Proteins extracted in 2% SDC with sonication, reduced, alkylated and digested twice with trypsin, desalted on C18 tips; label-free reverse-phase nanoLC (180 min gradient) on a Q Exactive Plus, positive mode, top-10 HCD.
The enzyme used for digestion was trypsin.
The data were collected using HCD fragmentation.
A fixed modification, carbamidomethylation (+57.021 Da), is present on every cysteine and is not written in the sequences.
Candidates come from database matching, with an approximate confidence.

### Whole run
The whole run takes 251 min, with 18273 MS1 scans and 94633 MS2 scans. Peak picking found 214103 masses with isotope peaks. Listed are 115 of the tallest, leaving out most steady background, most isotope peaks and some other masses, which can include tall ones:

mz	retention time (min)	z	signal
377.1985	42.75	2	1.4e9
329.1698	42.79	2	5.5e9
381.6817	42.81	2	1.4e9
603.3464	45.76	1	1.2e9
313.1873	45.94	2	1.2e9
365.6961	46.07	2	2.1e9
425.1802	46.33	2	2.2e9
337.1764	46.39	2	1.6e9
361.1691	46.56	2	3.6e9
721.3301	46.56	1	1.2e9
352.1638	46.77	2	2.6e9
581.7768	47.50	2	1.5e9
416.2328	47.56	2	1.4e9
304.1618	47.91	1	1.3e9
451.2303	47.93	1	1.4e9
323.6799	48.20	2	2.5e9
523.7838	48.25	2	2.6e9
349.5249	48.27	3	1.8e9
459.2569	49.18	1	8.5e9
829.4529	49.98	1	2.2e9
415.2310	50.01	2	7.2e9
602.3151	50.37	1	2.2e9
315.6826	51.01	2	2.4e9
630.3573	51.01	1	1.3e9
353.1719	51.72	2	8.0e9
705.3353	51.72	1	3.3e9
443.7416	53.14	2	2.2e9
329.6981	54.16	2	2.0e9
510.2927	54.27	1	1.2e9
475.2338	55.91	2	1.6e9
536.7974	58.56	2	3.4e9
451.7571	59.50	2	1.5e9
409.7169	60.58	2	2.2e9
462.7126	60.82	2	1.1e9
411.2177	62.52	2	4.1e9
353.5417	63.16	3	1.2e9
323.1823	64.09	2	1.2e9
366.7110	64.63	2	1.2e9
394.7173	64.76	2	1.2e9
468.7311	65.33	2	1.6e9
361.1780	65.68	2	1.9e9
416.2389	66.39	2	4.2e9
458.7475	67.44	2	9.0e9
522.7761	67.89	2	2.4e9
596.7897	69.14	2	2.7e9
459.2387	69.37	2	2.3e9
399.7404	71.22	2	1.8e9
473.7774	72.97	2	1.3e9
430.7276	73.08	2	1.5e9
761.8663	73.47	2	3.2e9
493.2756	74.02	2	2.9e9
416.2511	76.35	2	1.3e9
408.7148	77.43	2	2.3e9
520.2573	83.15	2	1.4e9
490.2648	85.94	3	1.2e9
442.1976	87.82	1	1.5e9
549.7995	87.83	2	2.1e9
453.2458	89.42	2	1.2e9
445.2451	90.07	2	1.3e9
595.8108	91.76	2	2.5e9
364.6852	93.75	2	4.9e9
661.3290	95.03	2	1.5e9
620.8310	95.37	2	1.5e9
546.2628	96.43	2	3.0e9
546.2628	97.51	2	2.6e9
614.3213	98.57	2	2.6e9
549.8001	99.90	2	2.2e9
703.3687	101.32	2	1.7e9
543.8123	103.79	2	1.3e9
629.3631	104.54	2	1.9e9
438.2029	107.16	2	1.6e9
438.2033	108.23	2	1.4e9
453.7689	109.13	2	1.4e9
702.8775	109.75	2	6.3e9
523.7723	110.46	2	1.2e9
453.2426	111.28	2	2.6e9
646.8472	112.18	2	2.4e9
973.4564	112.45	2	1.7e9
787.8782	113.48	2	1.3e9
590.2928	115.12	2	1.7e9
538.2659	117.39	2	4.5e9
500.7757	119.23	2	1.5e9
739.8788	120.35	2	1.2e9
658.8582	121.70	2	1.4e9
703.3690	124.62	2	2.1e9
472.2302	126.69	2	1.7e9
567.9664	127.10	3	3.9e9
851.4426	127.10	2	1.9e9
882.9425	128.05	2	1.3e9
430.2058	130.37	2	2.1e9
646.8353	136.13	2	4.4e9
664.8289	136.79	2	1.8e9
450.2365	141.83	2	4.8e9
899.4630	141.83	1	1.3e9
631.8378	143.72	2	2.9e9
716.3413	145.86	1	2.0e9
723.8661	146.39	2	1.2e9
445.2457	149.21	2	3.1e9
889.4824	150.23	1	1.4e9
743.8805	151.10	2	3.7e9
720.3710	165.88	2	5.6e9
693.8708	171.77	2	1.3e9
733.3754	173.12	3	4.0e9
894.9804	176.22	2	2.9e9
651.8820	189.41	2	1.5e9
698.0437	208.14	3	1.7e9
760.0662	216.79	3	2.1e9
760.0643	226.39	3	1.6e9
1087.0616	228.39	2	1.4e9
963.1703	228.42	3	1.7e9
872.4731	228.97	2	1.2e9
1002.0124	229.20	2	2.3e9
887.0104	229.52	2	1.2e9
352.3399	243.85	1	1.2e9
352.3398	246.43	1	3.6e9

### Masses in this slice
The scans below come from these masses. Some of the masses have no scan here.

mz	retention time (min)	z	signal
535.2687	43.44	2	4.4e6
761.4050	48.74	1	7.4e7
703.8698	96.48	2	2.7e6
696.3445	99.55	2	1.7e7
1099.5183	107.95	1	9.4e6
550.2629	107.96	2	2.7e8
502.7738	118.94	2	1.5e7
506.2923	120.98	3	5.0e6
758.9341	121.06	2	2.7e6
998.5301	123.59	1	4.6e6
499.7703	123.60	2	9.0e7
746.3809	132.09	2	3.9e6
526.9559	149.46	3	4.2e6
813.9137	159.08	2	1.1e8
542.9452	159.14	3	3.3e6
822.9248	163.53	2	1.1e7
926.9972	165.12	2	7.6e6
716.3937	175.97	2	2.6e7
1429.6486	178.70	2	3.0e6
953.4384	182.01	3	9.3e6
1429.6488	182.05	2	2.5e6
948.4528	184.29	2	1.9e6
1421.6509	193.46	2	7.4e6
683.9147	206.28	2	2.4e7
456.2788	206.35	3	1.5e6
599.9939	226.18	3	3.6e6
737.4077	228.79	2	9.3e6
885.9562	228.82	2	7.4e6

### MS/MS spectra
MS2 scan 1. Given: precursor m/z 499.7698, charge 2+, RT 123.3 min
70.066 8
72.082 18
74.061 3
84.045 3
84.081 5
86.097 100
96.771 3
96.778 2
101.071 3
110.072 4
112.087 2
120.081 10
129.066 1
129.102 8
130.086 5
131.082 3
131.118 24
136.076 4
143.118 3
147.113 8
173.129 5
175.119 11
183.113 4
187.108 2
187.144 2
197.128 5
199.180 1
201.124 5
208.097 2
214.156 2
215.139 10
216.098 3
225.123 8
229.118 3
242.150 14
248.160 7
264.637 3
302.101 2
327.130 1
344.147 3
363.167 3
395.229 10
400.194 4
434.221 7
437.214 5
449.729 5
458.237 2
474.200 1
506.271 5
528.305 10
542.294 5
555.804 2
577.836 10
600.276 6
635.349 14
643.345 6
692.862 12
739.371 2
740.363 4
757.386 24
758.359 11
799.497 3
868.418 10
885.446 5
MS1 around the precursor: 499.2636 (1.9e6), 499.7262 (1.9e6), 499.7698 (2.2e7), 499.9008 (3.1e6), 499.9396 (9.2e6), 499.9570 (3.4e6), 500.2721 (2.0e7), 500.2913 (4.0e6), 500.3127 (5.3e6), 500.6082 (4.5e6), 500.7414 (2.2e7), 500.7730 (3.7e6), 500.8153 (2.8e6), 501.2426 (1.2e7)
Top hit: LQNTFFTK (confident)
Ions assigned: immonium T 74.061 | immonium Q-NH3 84.045 | immonium K-NH3 84.081 | immonium L/I 86.097 | immonium Q 101.071 | immonium F 120.081 | y1-H2O+ 129.102 | y1-NH3+ 130.086 | y1+ 147.113 | a2+ 214.156 | internal NT 216.098 | b2-NH3+ 225.123 | b2+ 242.150 | y2+ 248.160 | internal NTF 363.167 | y3+ 395.229 | y7-H2O++ 434.221 | y4+ 542.294 | y5+ 643.345 | y6-H2O+ 739.371 | y6-NH3+ 740.363 | y6+ 757.386 | y7-NH3+ 868.418 | y7+ 885.446

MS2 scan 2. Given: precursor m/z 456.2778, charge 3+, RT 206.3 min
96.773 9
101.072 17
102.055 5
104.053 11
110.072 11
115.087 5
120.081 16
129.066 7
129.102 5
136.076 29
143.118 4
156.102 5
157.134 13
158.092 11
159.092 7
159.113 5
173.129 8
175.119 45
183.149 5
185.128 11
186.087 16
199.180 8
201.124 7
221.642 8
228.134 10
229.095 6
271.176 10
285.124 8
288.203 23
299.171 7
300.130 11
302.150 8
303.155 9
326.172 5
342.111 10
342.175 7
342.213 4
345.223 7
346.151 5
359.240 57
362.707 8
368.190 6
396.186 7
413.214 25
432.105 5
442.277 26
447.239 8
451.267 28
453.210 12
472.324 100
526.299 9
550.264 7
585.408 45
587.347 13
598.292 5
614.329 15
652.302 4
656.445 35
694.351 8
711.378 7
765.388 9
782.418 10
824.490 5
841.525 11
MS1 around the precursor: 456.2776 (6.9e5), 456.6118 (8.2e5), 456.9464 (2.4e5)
Top hit: INNALGQALLALR (confident)
Ions assigned: immonium Q 101.072 | internal AL-CO 157.134 | y1-NH3+ 158.092 | y1+ 175.119 | internal AL 185.128 | internal NA 186.087 | b2+ 228.134 | internal NN 229.095 | y2-NH3+ 271.176 | y2+ 288.203 | internal NAL 299.171 | internal NNA 300.130 | b3+ 342.175 | y3-NH3+ 342.213 | y3+ 359.240 | b4-NH3+ 396.186 | b4+ 413.214 | y4+ 472.324 | b5+ 526.299 | y5+ 585.408 | y6+ 656.445 | b7-NH3+ 694.351 | b7+ 711.378 | b8-NH3+ 765.388 | b8+ 782.418 | y8+ 841.525

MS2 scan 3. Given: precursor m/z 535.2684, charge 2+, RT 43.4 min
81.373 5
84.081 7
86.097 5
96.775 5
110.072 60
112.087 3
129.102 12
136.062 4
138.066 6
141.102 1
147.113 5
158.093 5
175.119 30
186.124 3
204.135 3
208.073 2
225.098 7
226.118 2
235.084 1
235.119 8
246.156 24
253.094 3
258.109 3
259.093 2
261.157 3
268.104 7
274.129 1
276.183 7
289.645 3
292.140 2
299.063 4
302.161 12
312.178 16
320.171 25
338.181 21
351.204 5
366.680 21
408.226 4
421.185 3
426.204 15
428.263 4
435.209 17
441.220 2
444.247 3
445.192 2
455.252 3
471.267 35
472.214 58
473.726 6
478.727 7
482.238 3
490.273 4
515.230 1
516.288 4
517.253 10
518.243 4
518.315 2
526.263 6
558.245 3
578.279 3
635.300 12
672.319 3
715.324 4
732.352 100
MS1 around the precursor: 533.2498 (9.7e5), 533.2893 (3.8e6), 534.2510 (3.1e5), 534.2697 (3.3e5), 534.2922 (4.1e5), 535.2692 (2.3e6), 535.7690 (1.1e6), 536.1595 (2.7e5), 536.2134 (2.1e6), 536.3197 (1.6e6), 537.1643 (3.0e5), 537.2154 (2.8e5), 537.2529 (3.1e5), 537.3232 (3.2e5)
Top hit: LSHPGHEHR (confident)
Ions assigned: immonium L/I 86.097 | immonium H 110.072 | immonium R-NH3 112.087 | y1-NH3+ 158.093 | y1+ 175.119 | internal SH 225.098 | internal HP 235.119 | y4++ 289.645 | internal HPG 292.140 | y2+ 312.178 | b3-H2O+ 320.171 | b3+ 338.181 | y6++ 366.680 | internal PGHE 421.185 | y7-H2O++ 426.204 | y7++ 435.209 | y3+ 441.220 | y8++ 478.727 | precursor-H2O++ 526.263 | internal PGHEH 558.245 | y4+ 578.279 | y5+ 635.300 | y6-NH3+ 715.324 | y6+ 732.352

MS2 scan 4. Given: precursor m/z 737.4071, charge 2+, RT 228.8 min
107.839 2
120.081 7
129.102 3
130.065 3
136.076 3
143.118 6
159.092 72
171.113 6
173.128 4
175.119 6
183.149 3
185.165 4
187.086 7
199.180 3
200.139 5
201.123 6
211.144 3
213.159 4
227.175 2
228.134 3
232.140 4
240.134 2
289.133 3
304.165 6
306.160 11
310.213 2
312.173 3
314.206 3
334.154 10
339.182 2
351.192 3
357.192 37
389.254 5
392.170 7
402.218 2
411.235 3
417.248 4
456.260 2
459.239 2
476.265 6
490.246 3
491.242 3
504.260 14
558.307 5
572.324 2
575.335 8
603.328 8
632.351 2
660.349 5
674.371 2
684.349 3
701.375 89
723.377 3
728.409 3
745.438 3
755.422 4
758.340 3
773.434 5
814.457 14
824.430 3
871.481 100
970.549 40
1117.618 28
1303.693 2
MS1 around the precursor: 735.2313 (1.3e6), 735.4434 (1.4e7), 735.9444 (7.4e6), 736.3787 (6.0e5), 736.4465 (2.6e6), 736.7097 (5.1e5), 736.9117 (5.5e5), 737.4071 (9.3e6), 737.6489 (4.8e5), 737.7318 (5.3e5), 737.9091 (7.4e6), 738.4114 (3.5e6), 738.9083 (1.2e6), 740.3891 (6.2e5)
Top hit: GLWFVGLPVLCGR (confident)
Ions assigned: immonium F 120.081 | a2+ 143.118 | immonium W 159.092 | b2+ 171.113 | y1+ 175.119 | internal LP-CO 183.149 | internal VL-CO 185.165 | internal LP 211.144 | internal VL 213.159 | y2+ 232.140 | internal FVG 304.165 | internal WF-CO 306.160 | internal LPV 310.213 | internal WF 334.154 | b3-H2O+ 339.182 | y6++ 351.192 | b3+ 357.192 | y3+ 392.170 | internal FVGL 417.248 | a4+ 476.265 | internal WFVG 490.246 | b4+ 504.260 | a5+ 575.335 | b5+ 603.328 | a6+ 632.351 | b6+ 660.349 | y6-NH3+ 684.349 | y6+ 701.375 | a7+ 745.438 | b7-H2O+ 755.422 | b7+ 773.434 | y7+ 814.457 | y8+ 871.481 | y9+ 970.549 | y10+ 1117.618 | y11+ 1303.693

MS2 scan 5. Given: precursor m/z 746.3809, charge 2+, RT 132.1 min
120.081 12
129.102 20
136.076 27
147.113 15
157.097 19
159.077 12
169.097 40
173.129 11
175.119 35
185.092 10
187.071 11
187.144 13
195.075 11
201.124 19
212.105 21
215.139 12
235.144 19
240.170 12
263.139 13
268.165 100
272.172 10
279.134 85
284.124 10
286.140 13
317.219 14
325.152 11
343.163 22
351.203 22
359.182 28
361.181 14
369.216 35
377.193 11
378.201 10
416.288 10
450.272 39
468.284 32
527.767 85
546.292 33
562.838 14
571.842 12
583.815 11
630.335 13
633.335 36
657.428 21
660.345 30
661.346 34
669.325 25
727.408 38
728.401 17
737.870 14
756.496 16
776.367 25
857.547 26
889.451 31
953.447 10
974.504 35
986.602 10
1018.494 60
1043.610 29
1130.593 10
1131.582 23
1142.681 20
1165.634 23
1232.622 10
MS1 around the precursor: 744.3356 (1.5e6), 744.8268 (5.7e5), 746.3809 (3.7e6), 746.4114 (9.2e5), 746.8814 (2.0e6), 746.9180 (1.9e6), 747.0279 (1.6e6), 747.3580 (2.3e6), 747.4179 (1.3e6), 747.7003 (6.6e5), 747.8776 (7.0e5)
Top hit: TGTTIELDGQVW(ox)R (probable)
Ions assigned: b2+ 159.077 | y1+ 175.119 | b4-H2O+ 343.163 | y2-H2O+ 359.182 | y2+ 377.193 | y5+ 661.346 | y6+ 776.367 | y7+ 889.451 | y8+ 1018.494 | y9+ 1131.582 | y10+ 1232.622

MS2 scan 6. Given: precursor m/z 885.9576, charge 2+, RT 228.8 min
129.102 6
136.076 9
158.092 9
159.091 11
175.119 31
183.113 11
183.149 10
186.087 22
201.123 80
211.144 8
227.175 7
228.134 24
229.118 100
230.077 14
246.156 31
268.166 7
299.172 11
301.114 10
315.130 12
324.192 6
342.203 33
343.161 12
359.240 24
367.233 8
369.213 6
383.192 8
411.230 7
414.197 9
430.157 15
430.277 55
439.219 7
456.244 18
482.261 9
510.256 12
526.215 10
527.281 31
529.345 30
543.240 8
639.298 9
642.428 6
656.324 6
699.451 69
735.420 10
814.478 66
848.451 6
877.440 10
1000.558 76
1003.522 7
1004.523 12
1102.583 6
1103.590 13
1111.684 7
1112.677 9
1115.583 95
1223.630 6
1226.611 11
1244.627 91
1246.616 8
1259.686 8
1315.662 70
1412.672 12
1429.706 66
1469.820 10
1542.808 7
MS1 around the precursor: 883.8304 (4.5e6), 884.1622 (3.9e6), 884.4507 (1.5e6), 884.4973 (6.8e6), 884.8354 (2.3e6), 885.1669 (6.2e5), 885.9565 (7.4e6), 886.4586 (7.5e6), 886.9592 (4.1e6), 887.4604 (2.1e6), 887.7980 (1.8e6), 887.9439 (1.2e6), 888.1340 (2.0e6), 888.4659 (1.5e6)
Top hit: no peptide assigned

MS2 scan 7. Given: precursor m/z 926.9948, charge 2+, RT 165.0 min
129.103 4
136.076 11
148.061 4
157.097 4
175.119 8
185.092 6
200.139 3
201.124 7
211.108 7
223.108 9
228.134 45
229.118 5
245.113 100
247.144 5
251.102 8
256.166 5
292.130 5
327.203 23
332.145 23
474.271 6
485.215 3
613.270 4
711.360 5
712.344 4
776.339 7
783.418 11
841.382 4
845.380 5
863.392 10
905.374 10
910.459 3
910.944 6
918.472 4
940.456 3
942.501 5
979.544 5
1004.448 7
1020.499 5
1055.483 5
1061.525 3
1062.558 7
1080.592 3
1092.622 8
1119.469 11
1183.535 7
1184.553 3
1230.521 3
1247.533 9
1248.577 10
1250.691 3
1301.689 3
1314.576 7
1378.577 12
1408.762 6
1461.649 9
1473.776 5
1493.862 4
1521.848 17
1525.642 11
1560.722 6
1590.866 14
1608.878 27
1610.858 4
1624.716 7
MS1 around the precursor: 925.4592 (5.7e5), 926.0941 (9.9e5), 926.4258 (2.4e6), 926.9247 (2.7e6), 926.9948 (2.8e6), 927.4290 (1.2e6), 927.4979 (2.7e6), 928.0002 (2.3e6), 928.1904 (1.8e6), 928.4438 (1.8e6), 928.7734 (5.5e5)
Top hit: AAIAYGVHPVIGTTGLSPE (confident)
Ions assigned: internal GV-CO 129.103 | immonium Y 136.076 | y1+ 148.061 | internal GV 157.097 | internal SP 185.092 | internal LS 201.124 | y2+ 245.113 | b3+ 256.166 | internal AYG 292.130 | b4+ 327.203 | y3+ 332.145 | b8+ 783.418 | b10+ 979.544 | b11+ 1092.622 | b13+ 1250.691 | b15+ 1408.762 | b16+ 1521.848 | b17-H2O+ 1590.866 | b17+ 1608.878

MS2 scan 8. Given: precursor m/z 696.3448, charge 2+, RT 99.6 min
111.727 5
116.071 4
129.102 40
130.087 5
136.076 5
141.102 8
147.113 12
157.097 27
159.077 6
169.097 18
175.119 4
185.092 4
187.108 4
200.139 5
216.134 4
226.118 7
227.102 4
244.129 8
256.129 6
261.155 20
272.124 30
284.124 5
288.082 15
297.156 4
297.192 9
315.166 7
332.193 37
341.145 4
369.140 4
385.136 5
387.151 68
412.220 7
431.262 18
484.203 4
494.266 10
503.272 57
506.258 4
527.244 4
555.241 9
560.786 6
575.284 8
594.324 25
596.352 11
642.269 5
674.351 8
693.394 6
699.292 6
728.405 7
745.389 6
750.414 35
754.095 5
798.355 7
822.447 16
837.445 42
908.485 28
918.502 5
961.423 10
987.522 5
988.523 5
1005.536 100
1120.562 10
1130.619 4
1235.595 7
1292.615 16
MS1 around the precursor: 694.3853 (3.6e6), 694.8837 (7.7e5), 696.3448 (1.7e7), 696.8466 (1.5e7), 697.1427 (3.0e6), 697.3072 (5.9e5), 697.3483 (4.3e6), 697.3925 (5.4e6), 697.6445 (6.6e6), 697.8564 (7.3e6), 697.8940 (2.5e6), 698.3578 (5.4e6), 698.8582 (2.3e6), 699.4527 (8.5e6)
Top hit: VGDDPASGVYVANK (confident)
Ions assigned: a2+ 129.102 | y1-NH3+ 130.087 | immonium Y 136.076 | internal PA-CO 141.102 | y1+ 147.113 | b2+ 157.097 | internal AS 159.077 | internal PA 169.097 | a3+ 244.129 | internal PAS 256.129 | y2+ 261.155 | b3+ 272.124 | internal DPA 284.124 | internal GDD 288.082 | y3-NH3+ 315.166 | y3+ 332.193 | b4-H2O+ 369.140 | internal GDDP 385.136 | b4+ 387.151 | internal PASGV 412.220 | y4+ 431.262 | b5+ 484.203 | y10-H2O++ 494.266 | y10++ 503.272 | a6+ 527.244 | b6+ 555.241 | y11++ 560.786 | internal PASGVY 575.284 | y5+ 594.324 | b7+ 642.269 | y6+ 693.394 | b8+ 699.292 | y7+ 750.414 | b9+ 798.355 | y8+ 837.445 | y9+ 908.485 | b10+ 961.423 | y10-H2O+ 987.522 | y10-H2O+ isotope 988.523 | y10+ 1005.536 | y11+ 1120.562 | y12+ 1235.595 | y13+ 1292.615

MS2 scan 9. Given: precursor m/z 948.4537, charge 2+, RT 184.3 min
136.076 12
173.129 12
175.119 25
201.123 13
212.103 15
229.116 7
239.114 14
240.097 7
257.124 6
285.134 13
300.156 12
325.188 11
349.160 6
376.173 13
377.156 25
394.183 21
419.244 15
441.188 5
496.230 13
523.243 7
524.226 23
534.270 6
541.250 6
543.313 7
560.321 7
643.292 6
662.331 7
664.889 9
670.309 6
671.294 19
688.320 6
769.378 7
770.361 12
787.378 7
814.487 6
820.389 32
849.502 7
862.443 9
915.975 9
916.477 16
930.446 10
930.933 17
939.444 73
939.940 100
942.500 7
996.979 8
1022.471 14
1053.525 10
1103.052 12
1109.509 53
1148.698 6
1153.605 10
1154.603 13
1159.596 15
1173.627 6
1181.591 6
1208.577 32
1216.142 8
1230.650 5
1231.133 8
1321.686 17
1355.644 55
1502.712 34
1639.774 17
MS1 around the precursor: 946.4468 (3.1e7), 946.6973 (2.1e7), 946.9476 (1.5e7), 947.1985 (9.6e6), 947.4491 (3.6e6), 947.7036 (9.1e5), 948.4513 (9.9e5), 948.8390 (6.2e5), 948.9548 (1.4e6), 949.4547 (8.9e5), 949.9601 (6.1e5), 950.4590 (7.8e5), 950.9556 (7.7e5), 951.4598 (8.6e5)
Top hit: QQHFFVSCSLQDMLR (likely) or QQHFFVSCSLQDMIR (unlikely)
Leucine and isoleucine cannot be told apart here.
Ions assigned (top candidate): internal SL-CO 173.129 | y1+ 175.119 | internal SL 201.123 | b2-H2O+ 239.114 | b2-NH3+ 240.097 | b2+ 257.124 | internal HF 285.134 | b3-H2O+ 376.173 | b3-NH3+ 377.156 | b3+ 394.183 | y3+ 419.244 | b4-H2O+ 523.243 | b4-NH3+ 524.226 | y4+ 534.270 | b4+ 541.250 | y5+ 662.331 | b5-H2O+ 670.309 | b5-NH3+ 671.294 | b5+ 688.320 | b6-H2O+ 769.378 | b6-NH3+ 770.361 | y13++ 820.389 | y7+ 862.443 | precursor-H2O++ 939.444 | precursor-NH3++ 939.940 | y8+ 1022.471 | y9+ 1109.509 | y10+ 1208.577 | y11+ 1355.644 | y12+ 1502.712 | y13+ 1639.774

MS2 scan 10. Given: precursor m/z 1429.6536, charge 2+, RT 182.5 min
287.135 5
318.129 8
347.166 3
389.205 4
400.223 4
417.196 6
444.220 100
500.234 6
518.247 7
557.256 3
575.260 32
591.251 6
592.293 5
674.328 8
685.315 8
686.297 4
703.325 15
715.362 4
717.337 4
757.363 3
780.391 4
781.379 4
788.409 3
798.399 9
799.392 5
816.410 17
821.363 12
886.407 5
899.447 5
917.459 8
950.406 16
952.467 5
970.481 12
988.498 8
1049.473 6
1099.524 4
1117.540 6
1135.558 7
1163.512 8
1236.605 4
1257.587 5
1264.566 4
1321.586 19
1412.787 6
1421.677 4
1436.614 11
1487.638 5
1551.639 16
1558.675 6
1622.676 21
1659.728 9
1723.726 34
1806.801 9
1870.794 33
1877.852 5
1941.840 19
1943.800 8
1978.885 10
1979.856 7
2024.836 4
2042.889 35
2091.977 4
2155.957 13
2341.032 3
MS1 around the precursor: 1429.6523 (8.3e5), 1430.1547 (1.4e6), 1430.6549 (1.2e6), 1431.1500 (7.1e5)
Top hit: no reliable match

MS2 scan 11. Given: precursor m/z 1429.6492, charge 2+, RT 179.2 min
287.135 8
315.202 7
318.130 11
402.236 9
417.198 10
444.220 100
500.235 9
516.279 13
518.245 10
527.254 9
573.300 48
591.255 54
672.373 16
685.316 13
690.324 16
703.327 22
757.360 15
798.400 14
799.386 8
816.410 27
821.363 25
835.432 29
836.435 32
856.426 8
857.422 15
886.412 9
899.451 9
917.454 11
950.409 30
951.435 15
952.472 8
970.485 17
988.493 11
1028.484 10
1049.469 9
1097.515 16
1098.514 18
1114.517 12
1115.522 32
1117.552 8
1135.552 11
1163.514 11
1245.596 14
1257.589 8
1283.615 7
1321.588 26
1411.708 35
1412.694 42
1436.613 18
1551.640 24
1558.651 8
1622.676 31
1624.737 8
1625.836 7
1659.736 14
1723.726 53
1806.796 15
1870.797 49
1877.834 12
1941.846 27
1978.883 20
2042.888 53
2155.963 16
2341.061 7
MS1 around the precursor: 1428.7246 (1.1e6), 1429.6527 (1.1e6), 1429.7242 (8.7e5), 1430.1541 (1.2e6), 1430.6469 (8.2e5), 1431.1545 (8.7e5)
Top hit: no reliable match

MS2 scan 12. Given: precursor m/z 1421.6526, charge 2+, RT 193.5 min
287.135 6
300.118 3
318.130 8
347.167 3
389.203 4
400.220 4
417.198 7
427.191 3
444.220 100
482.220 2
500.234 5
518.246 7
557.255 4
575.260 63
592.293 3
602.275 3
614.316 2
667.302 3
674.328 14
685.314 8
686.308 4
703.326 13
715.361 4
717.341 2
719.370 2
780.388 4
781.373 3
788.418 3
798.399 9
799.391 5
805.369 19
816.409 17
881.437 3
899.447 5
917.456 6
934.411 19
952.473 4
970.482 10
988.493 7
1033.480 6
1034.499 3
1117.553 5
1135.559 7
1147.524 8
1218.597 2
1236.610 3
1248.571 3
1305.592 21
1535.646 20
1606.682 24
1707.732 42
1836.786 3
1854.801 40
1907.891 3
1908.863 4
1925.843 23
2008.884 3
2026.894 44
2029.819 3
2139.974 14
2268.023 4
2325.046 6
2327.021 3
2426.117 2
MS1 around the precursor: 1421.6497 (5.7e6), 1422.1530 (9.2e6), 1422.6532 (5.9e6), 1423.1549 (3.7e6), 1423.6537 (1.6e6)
Top hit: not identified

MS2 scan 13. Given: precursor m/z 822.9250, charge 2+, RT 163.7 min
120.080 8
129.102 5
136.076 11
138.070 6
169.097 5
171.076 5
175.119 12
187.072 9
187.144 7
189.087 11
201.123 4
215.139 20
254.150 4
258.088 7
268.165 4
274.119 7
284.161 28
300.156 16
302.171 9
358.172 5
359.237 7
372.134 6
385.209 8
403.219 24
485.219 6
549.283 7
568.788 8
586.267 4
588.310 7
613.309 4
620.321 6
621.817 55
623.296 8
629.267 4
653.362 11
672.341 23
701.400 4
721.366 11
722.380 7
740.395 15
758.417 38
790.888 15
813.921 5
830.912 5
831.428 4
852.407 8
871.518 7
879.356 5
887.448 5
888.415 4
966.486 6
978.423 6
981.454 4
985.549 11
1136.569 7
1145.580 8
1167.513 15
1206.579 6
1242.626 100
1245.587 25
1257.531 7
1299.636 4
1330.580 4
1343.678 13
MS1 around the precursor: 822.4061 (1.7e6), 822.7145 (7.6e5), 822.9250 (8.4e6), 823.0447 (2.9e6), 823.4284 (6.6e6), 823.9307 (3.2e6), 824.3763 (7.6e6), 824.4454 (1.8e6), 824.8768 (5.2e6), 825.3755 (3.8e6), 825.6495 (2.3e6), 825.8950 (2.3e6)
Top hit: STITPCNIGLNDLAR (confident)
Ions assigned: b2-H2O+ 171.076 | y1+ 175.119 | internal TI-CO 187.144 | b2+ 189.087 | internal TI 215.139 | b3-H2O+ 284.161 | internal DLA 300.156 | b3+ 302.171 | y3+ 359.237 | internal PCN 372.134 | b4-H2O+ 385.209 | b4+ 403.219 | internal PCNI 485.219 | y5+ 588.310 | y11-NH3++ 613.309 | y11++ 621.817 | y12++ 672.341 | y6+ 701.400 | y7+ 758.417 | precursor-H2O++ 813.921 | y9+ 985.549 | y10+ 1145.580 | y11+ 1242.626 | y12+ 1343.678

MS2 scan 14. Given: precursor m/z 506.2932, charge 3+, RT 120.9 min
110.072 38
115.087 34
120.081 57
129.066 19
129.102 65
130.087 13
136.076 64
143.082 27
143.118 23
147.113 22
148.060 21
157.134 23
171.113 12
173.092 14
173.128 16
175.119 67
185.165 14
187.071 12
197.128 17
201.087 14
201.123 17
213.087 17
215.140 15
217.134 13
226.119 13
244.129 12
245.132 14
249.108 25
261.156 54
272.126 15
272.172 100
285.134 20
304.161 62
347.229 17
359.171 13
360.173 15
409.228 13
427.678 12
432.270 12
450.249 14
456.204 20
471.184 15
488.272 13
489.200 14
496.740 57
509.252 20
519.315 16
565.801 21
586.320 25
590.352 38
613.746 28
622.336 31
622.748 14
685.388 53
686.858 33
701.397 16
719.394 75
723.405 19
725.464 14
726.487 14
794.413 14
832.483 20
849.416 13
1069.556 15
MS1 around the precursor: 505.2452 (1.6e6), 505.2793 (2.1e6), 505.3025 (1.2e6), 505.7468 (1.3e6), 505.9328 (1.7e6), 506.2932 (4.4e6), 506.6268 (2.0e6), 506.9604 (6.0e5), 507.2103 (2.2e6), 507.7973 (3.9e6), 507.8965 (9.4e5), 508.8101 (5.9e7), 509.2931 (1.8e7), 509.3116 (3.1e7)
Top hit: TKDLQVIEATATVK (confident)
Ions assigned: y1-H2O+ 129.102 | y1-NH3+ 130.087 | y1+ 147.113 | b3++ 173.092 | y4-NH3++ 201.123 | y3+ 347.229 | y5+ 519.315 | b5+ 586.320 | y6+ 590.352 | b6+ 685.388 | y7+ 719.394 | y8+ 832.483

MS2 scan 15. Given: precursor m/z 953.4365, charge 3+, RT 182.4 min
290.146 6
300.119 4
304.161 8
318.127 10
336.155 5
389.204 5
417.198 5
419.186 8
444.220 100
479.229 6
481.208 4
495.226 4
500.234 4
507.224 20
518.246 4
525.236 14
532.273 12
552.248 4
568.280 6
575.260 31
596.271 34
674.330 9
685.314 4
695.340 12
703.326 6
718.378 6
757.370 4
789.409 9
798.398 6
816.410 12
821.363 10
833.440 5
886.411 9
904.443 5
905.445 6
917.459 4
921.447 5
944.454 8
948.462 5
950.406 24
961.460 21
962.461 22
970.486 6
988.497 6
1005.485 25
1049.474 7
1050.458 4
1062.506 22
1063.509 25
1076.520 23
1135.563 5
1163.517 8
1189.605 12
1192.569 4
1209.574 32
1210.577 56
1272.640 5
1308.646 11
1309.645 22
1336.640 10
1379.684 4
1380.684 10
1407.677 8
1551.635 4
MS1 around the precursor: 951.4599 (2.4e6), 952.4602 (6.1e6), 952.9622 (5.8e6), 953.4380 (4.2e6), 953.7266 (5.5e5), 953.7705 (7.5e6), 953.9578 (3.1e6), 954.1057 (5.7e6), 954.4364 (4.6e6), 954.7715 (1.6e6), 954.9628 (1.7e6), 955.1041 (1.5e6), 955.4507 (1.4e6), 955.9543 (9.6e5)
Top hit: no reliable match

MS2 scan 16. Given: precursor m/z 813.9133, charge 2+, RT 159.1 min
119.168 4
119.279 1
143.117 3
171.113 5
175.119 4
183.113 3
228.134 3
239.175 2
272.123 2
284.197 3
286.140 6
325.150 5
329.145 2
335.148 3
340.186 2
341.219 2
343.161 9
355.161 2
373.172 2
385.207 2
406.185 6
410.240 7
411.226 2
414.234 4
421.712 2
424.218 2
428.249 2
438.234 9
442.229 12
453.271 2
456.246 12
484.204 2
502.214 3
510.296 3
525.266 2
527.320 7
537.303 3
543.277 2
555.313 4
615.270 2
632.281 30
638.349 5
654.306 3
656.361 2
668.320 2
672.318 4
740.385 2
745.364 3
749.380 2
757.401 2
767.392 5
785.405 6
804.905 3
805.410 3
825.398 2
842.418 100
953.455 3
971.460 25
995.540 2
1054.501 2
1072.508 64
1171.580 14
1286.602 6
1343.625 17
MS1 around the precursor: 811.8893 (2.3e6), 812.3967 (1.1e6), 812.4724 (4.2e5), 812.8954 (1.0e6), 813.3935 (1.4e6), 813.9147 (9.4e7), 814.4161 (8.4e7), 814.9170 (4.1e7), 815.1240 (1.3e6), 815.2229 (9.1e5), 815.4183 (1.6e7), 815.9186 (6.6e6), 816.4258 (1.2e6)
Top hit: LGIGDVTEPLPQ(deam)ACR (confident)
Ions assigned: a2+ 143.117 | b2+ 171.113 | y1+ 175.119 | internal GIG 228.134 | internal GDV 272.123 | b3+ 284.197 | internal IGD 286.140 | y2+ 335.148 | internal EPL 340.186 | b4+ 341.219 | internal GIGD 343.161 | internal GDVT 373.172 | internal IGDV 385.207 | y3+ 406.185 | internal LPQ(deam)A 411.226 | y7++ 421.712 | a5+ 428.249 | b5-H2O+ 438.234 | b5+ 456.246 | a6+ 527.320 | b6-H2O+ 537.303 | b6+ 555.313 | y5+ 632.281 | b7-H2O+ 638.349 | b7+ 656.361 | y12++ 672.318 | y6+ 745.364 | b8-H2O+ 767.392 | b8+ 785.405 | precursor-H2O++ 804.905 | precursor-H2O++ isotope 805.410 | y7-NH3+ 825.398 | y7+ 842.418 | y8-H2O+ 953.455 | y8+ 971.460 | b10+ 995.540 | y9-H2O+ 1054.501 | y9+ 1072.508 | y10+ 1171.580 | y11+ 1286.602 | y12+ 1343.625

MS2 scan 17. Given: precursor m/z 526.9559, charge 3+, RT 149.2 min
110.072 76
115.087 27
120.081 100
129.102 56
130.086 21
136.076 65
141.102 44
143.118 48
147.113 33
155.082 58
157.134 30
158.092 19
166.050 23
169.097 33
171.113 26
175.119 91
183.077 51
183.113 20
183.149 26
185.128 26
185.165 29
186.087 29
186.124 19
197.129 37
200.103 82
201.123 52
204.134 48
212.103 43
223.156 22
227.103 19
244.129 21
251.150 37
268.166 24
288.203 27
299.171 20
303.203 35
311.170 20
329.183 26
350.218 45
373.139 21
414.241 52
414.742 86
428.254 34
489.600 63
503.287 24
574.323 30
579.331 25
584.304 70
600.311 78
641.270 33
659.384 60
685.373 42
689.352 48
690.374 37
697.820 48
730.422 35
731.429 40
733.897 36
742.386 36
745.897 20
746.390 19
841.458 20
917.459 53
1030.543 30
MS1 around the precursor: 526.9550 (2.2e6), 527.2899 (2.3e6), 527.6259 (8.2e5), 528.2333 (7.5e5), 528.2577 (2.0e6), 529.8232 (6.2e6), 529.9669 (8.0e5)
Top hit: AQVIHIDIDAAEVGK (confident)
Ions assigned: immonium H 110.072 | y1-H2O+ 129.102 | y1-NH3+ 130.086 | y1+ 147.113 | b2-NH3+ 183.077 | y2-H2O+ 186.124 | b2+ 200.103 | y2+ 204.134 | b3+ 299.171 | y3+ 303.203 | internal VIH 350.218 | y5+ 503.287 | y6+ 574.323 | y11++ 584.304 | y7+ 689.352 | y13++ 690.374 | y14-NH3++ 745.897 | y9+ 917.459 | y10+ 1030.543

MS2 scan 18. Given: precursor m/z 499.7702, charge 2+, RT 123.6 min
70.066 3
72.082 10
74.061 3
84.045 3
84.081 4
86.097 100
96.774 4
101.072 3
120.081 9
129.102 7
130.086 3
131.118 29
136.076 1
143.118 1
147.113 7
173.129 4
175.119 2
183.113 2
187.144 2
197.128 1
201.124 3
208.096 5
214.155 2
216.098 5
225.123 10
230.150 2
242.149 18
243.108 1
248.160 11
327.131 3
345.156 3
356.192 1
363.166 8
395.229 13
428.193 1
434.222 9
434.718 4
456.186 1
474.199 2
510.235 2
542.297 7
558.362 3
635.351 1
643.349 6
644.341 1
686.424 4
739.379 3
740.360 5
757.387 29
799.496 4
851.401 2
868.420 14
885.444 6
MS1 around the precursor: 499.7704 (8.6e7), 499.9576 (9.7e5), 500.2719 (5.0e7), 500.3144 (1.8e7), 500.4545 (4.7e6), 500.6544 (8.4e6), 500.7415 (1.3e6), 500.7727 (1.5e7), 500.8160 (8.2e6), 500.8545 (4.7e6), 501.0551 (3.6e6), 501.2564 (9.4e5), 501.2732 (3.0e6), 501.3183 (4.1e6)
Same precursor as scan 1 and at about the same time. Shared peaks include scan 1's b2+, y1+, y2+, y3+, y4+, y5+, y6+ and y7+.
Top hit: LQNTFFTK (confident)
Ions assigned: immonium T 74.061 | immonium Q-NH3 84.045 | immonium K-NH3 84.081 | immonium L/I 86.097 | immonium Q 101.072 | immonium F 120.081 | y1-H2O+ 129.102 | y1-NH3+ 130.086 | y1+ 147.113 | a2+ 214.155 | internal NT 216.098 | b2-NH3+ 225.123 | y2-H2O+ 230.150 | b2+ 242.149 | internal QN 243.108 | y2+ 248.160 | internal NTF-H2O 345.156 | b3+ 356.192 | internal NTF 363.166 | y3+ 395.229 | y7-H2O++ 434.222 | y7-NH3++ 434.718 | internal NTFF 510.235 | y4+ 542.297 | y5+ 643.349 | y6-H2O+ 739.379 | y6-NH3+ 740.360 | y6+ 757.387 | y7-NH3+ 868.420 | y7+ 885.444

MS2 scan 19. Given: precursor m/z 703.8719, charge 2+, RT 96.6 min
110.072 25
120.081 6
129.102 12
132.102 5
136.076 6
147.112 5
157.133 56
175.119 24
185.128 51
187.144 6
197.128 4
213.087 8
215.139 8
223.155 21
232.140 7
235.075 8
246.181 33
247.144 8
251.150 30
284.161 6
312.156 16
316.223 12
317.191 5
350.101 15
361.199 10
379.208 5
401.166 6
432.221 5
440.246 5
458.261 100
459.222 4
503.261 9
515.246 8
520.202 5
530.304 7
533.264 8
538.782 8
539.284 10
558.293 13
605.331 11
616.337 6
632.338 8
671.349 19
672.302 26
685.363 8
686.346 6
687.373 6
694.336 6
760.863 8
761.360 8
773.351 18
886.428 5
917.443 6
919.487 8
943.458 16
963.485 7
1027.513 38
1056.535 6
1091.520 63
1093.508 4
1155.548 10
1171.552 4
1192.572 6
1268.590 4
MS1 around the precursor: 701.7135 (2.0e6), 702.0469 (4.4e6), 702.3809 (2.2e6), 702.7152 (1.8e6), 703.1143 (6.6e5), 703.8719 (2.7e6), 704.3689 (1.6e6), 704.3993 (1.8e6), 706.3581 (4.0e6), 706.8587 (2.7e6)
Top hit: HLQYFTLEQAR selected as M+1 (confident)
Ions assigned: immonium H 110.072 | immonium F 120.081 | immonium Y 136.076 | y1+ 175.119 | a2+ 223.155 | b2+ 251.150 | b3-H2O+ 361.199 | b3+ 379.208 | y4+ 503.261 | y5+ 616.337 | b5-NH3+ 672.302 | b6-NH3+ 773.351 | y8+ 1027.513

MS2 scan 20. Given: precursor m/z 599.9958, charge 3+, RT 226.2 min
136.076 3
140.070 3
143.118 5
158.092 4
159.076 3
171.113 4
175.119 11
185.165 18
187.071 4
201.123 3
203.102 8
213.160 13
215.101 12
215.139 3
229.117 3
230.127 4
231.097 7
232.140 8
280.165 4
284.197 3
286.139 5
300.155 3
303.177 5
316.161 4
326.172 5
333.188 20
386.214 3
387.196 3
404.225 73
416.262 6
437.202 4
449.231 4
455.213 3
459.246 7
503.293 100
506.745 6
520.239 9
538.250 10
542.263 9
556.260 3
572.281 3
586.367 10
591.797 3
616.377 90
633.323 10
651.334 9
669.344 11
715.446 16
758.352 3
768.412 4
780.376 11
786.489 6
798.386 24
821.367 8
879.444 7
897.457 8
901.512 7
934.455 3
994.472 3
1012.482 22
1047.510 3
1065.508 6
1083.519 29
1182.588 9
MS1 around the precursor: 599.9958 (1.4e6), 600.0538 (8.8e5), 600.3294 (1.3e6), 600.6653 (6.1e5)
Top hit: EPVETLEVDAVLVATGR (probable)
Ions assigned: internal AV-CO 143.118 | y1-NH3+ 158.092 | internal TG 159.076 | internal AV 171.113 | y1+ 175.119 | internal VL-CO 185.165 | internal DA 187.071 | internal VE-CO 201.123 | internal ET-CO 203.102 | internal VL 213.160 | internal VD 215.101 | internal TL 215.139 | internal VE 229.117 | internal ET 231.097 | y2+ 232.140 | internal AVL 284.197 | internal VDA 286.139 | y3-NH3+ 316.161 | b3+ 326.172 | y3+ 333.188 | y4-H2O+ 386.214 | y4-NH3+ 387.196 | y4+ 404.225 | b4-H2O+ 437.202 | b4+ 455.213 | y5+ 503.293 | b5-H2O+ 538.250 | b5+ 556.260 | y6+ 616.377 | b6-H2O+ 651.334 | b6+ 669.344 | y7+ 715.446 | b7-H2O+ 780.376 | y8+ 786.489 | b7+ 798.386 | b8-H2O+ 879.444 | b8+ 897.457 | y9+ 901.512 | b9-H2O+ 994.472 | b9+ 1012.482 | b10-H2O+ 1065.508 | b10+ 1083.519 | b11+ 1182.588

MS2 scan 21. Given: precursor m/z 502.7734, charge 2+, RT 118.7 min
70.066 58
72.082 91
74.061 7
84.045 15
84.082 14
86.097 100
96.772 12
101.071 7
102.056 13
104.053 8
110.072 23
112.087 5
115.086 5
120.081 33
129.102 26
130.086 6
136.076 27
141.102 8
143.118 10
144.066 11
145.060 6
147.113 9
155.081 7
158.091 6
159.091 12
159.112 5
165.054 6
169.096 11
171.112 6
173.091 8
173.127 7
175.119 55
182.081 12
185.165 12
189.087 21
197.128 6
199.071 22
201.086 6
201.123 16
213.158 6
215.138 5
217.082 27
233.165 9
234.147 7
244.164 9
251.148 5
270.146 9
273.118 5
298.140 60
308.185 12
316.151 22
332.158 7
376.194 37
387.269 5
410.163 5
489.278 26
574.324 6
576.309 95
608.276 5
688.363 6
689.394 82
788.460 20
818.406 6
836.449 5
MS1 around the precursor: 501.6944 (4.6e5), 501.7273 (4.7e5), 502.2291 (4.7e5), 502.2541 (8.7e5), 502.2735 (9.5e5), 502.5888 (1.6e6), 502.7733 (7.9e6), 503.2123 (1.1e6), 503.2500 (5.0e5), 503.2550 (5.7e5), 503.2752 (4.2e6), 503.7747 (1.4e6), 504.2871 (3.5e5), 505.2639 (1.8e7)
Top hit: DTVLSLGGSR (confident)
Ions assigned: immonium V 72.082 | immonium T 74.061 | immonium L/I 86.097 | immonium R-NH3 112.087 | internal LG-CO 143.118 | internal GS 145.060 | y1-NH3+ 158.091 | internal LG 171.112 | internal TV-CO 173.127 | y1+ 175.119 | internal VL-CO 185.165 | a2+ 189.087 | b2-H2O+ 199.071 | internal TV 201.123 | internal VL 213.158 | b2+ 217.082 | b3-H2O+ 298.140 | b3+ 316.151 | y4+ 376.194 | y5+ 489.278 | y6+ 576.309 | y7+ 689.394 | y8+ 788.460

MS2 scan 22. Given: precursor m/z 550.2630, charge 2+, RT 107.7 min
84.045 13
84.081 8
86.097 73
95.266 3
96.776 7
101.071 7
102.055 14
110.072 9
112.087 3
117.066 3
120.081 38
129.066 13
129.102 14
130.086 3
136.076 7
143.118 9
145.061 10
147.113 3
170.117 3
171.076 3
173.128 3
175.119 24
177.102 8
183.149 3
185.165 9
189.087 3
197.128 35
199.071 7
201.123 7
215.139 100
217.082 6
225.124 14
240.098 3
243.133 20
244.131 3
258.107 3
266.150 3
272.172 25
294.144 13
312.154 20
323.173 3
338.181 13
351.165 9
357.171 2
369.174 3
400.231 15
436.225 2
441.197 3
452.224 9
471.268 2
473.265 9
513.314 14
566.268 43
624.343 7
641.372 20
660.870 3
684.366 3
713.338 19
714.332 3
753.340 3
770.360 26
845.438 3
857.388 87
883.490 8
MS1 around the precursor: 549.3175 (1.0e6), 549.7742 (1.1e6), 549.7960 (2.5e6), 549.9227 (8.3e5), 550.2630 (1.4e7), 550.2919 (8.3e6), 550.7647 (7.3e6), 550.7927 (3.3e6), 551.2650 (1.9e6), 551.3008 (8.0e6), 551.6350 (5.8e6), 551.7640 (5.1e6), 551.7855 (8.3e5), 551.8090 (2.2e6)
Top hit: EISGFNNYR (confident)
Ions assigned: immonium E-H2O 84.045 | immonium L/I 86.097 | a1+ 102.055 | immonium R-NH3 112.087 | internal SG-CO 117.066 | immonium F 120.081 | immonium Y 136.076 | internal SG 145.061 | internal IS-CO 173.128 | y1+ 175.119 | internal IS 201.123 | a2+ 215.139 | b2-H2O+ 225.124 | b2+ 243.133 | b3-H2O+ 312.154 | y2+ 338.181 | y5++ 357.171 | b4-H2O+ 369.174 | y3+ 452.224 | y4+ 566.268 | y5+ 713.338 | y6+ 770.360 | y7+ 857.388

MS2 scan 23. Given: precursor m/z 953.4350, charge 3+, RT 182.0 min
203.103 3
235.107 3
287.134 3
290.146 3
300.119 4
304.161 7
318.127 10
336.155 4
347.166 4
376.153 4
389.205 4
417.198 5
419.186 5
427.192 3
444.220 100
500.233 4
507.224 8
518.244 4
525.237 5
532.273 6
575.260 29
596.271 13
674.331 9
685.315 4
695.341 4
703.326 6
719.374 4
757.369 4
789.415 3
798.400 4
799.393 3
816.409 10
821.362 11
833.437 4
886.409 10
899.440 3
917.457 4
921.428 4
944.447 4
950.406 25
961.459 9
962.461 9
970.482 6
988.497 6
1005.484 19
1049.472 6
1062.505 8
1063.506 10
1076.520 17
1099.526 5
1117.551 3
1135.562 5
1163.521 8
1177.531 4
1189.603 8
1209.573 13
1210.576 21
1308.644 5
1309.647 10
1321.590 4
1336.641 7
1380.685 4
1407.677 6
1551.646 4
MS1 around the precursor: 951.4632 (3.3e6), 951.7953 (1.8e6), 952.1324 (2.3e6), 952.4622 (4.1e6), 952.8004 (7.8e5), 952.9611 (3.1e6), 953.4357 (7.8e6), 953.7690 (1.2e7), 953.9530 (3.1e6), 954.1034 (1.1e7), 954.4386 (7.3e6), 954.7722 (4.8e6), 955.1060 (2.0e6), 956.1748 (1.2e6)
Top hit: no peptide assigned

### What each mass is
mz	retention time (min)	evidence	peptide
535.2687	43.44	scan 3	LSHPGHEHR
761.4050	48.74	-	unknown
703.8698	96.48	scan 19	HLQYFTLEQAR selected as M+1
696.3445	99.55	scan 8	VGDDPASGVYVANK
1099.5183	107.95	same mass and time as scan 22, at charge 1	EISGFNNYR
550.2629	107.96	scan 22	EISGFNNYR
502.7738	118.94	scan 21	DTVLSLGGSR
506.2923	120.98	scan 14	TKDLQVIEATATVK
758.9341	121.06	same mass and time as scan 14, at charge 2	TKDLQVIEATATVK
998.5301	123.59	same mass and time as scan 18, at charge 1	LQNTFFTK
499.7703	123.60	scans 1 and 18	LQNTFFTK
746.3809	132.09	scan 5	TGTTIELDGQVW(ox)R
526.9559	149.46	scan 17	AQVIHIDIDAAEVGK
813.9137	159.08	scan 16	LGIGDVTEPLPQ(deam)ACR
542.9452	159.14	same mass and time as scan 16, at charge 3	LGIGDVTEPLPQ(deam)ACR
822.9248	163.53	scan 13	STITPCNIGLNDLAR
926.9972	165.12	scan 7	AAIAYGVHPVIGTTGLSPE
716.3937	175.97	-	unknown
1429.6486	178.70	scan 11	unknown
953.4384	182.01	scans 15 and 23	unknown
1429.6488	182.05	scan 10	unknown
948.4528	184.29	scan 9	QQHFFVSCSLQDMLR (I or L uncertain)
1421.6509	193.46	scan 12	unknown
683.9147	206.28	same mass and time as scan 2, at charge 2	INNALGQALLALR
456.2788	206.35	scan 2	INNALGQALLALR
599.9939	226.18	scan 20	EPVETLEVDAVLVATGR
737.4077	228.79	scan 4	GLWFVGLPVLCGR
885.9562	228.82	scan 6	unknown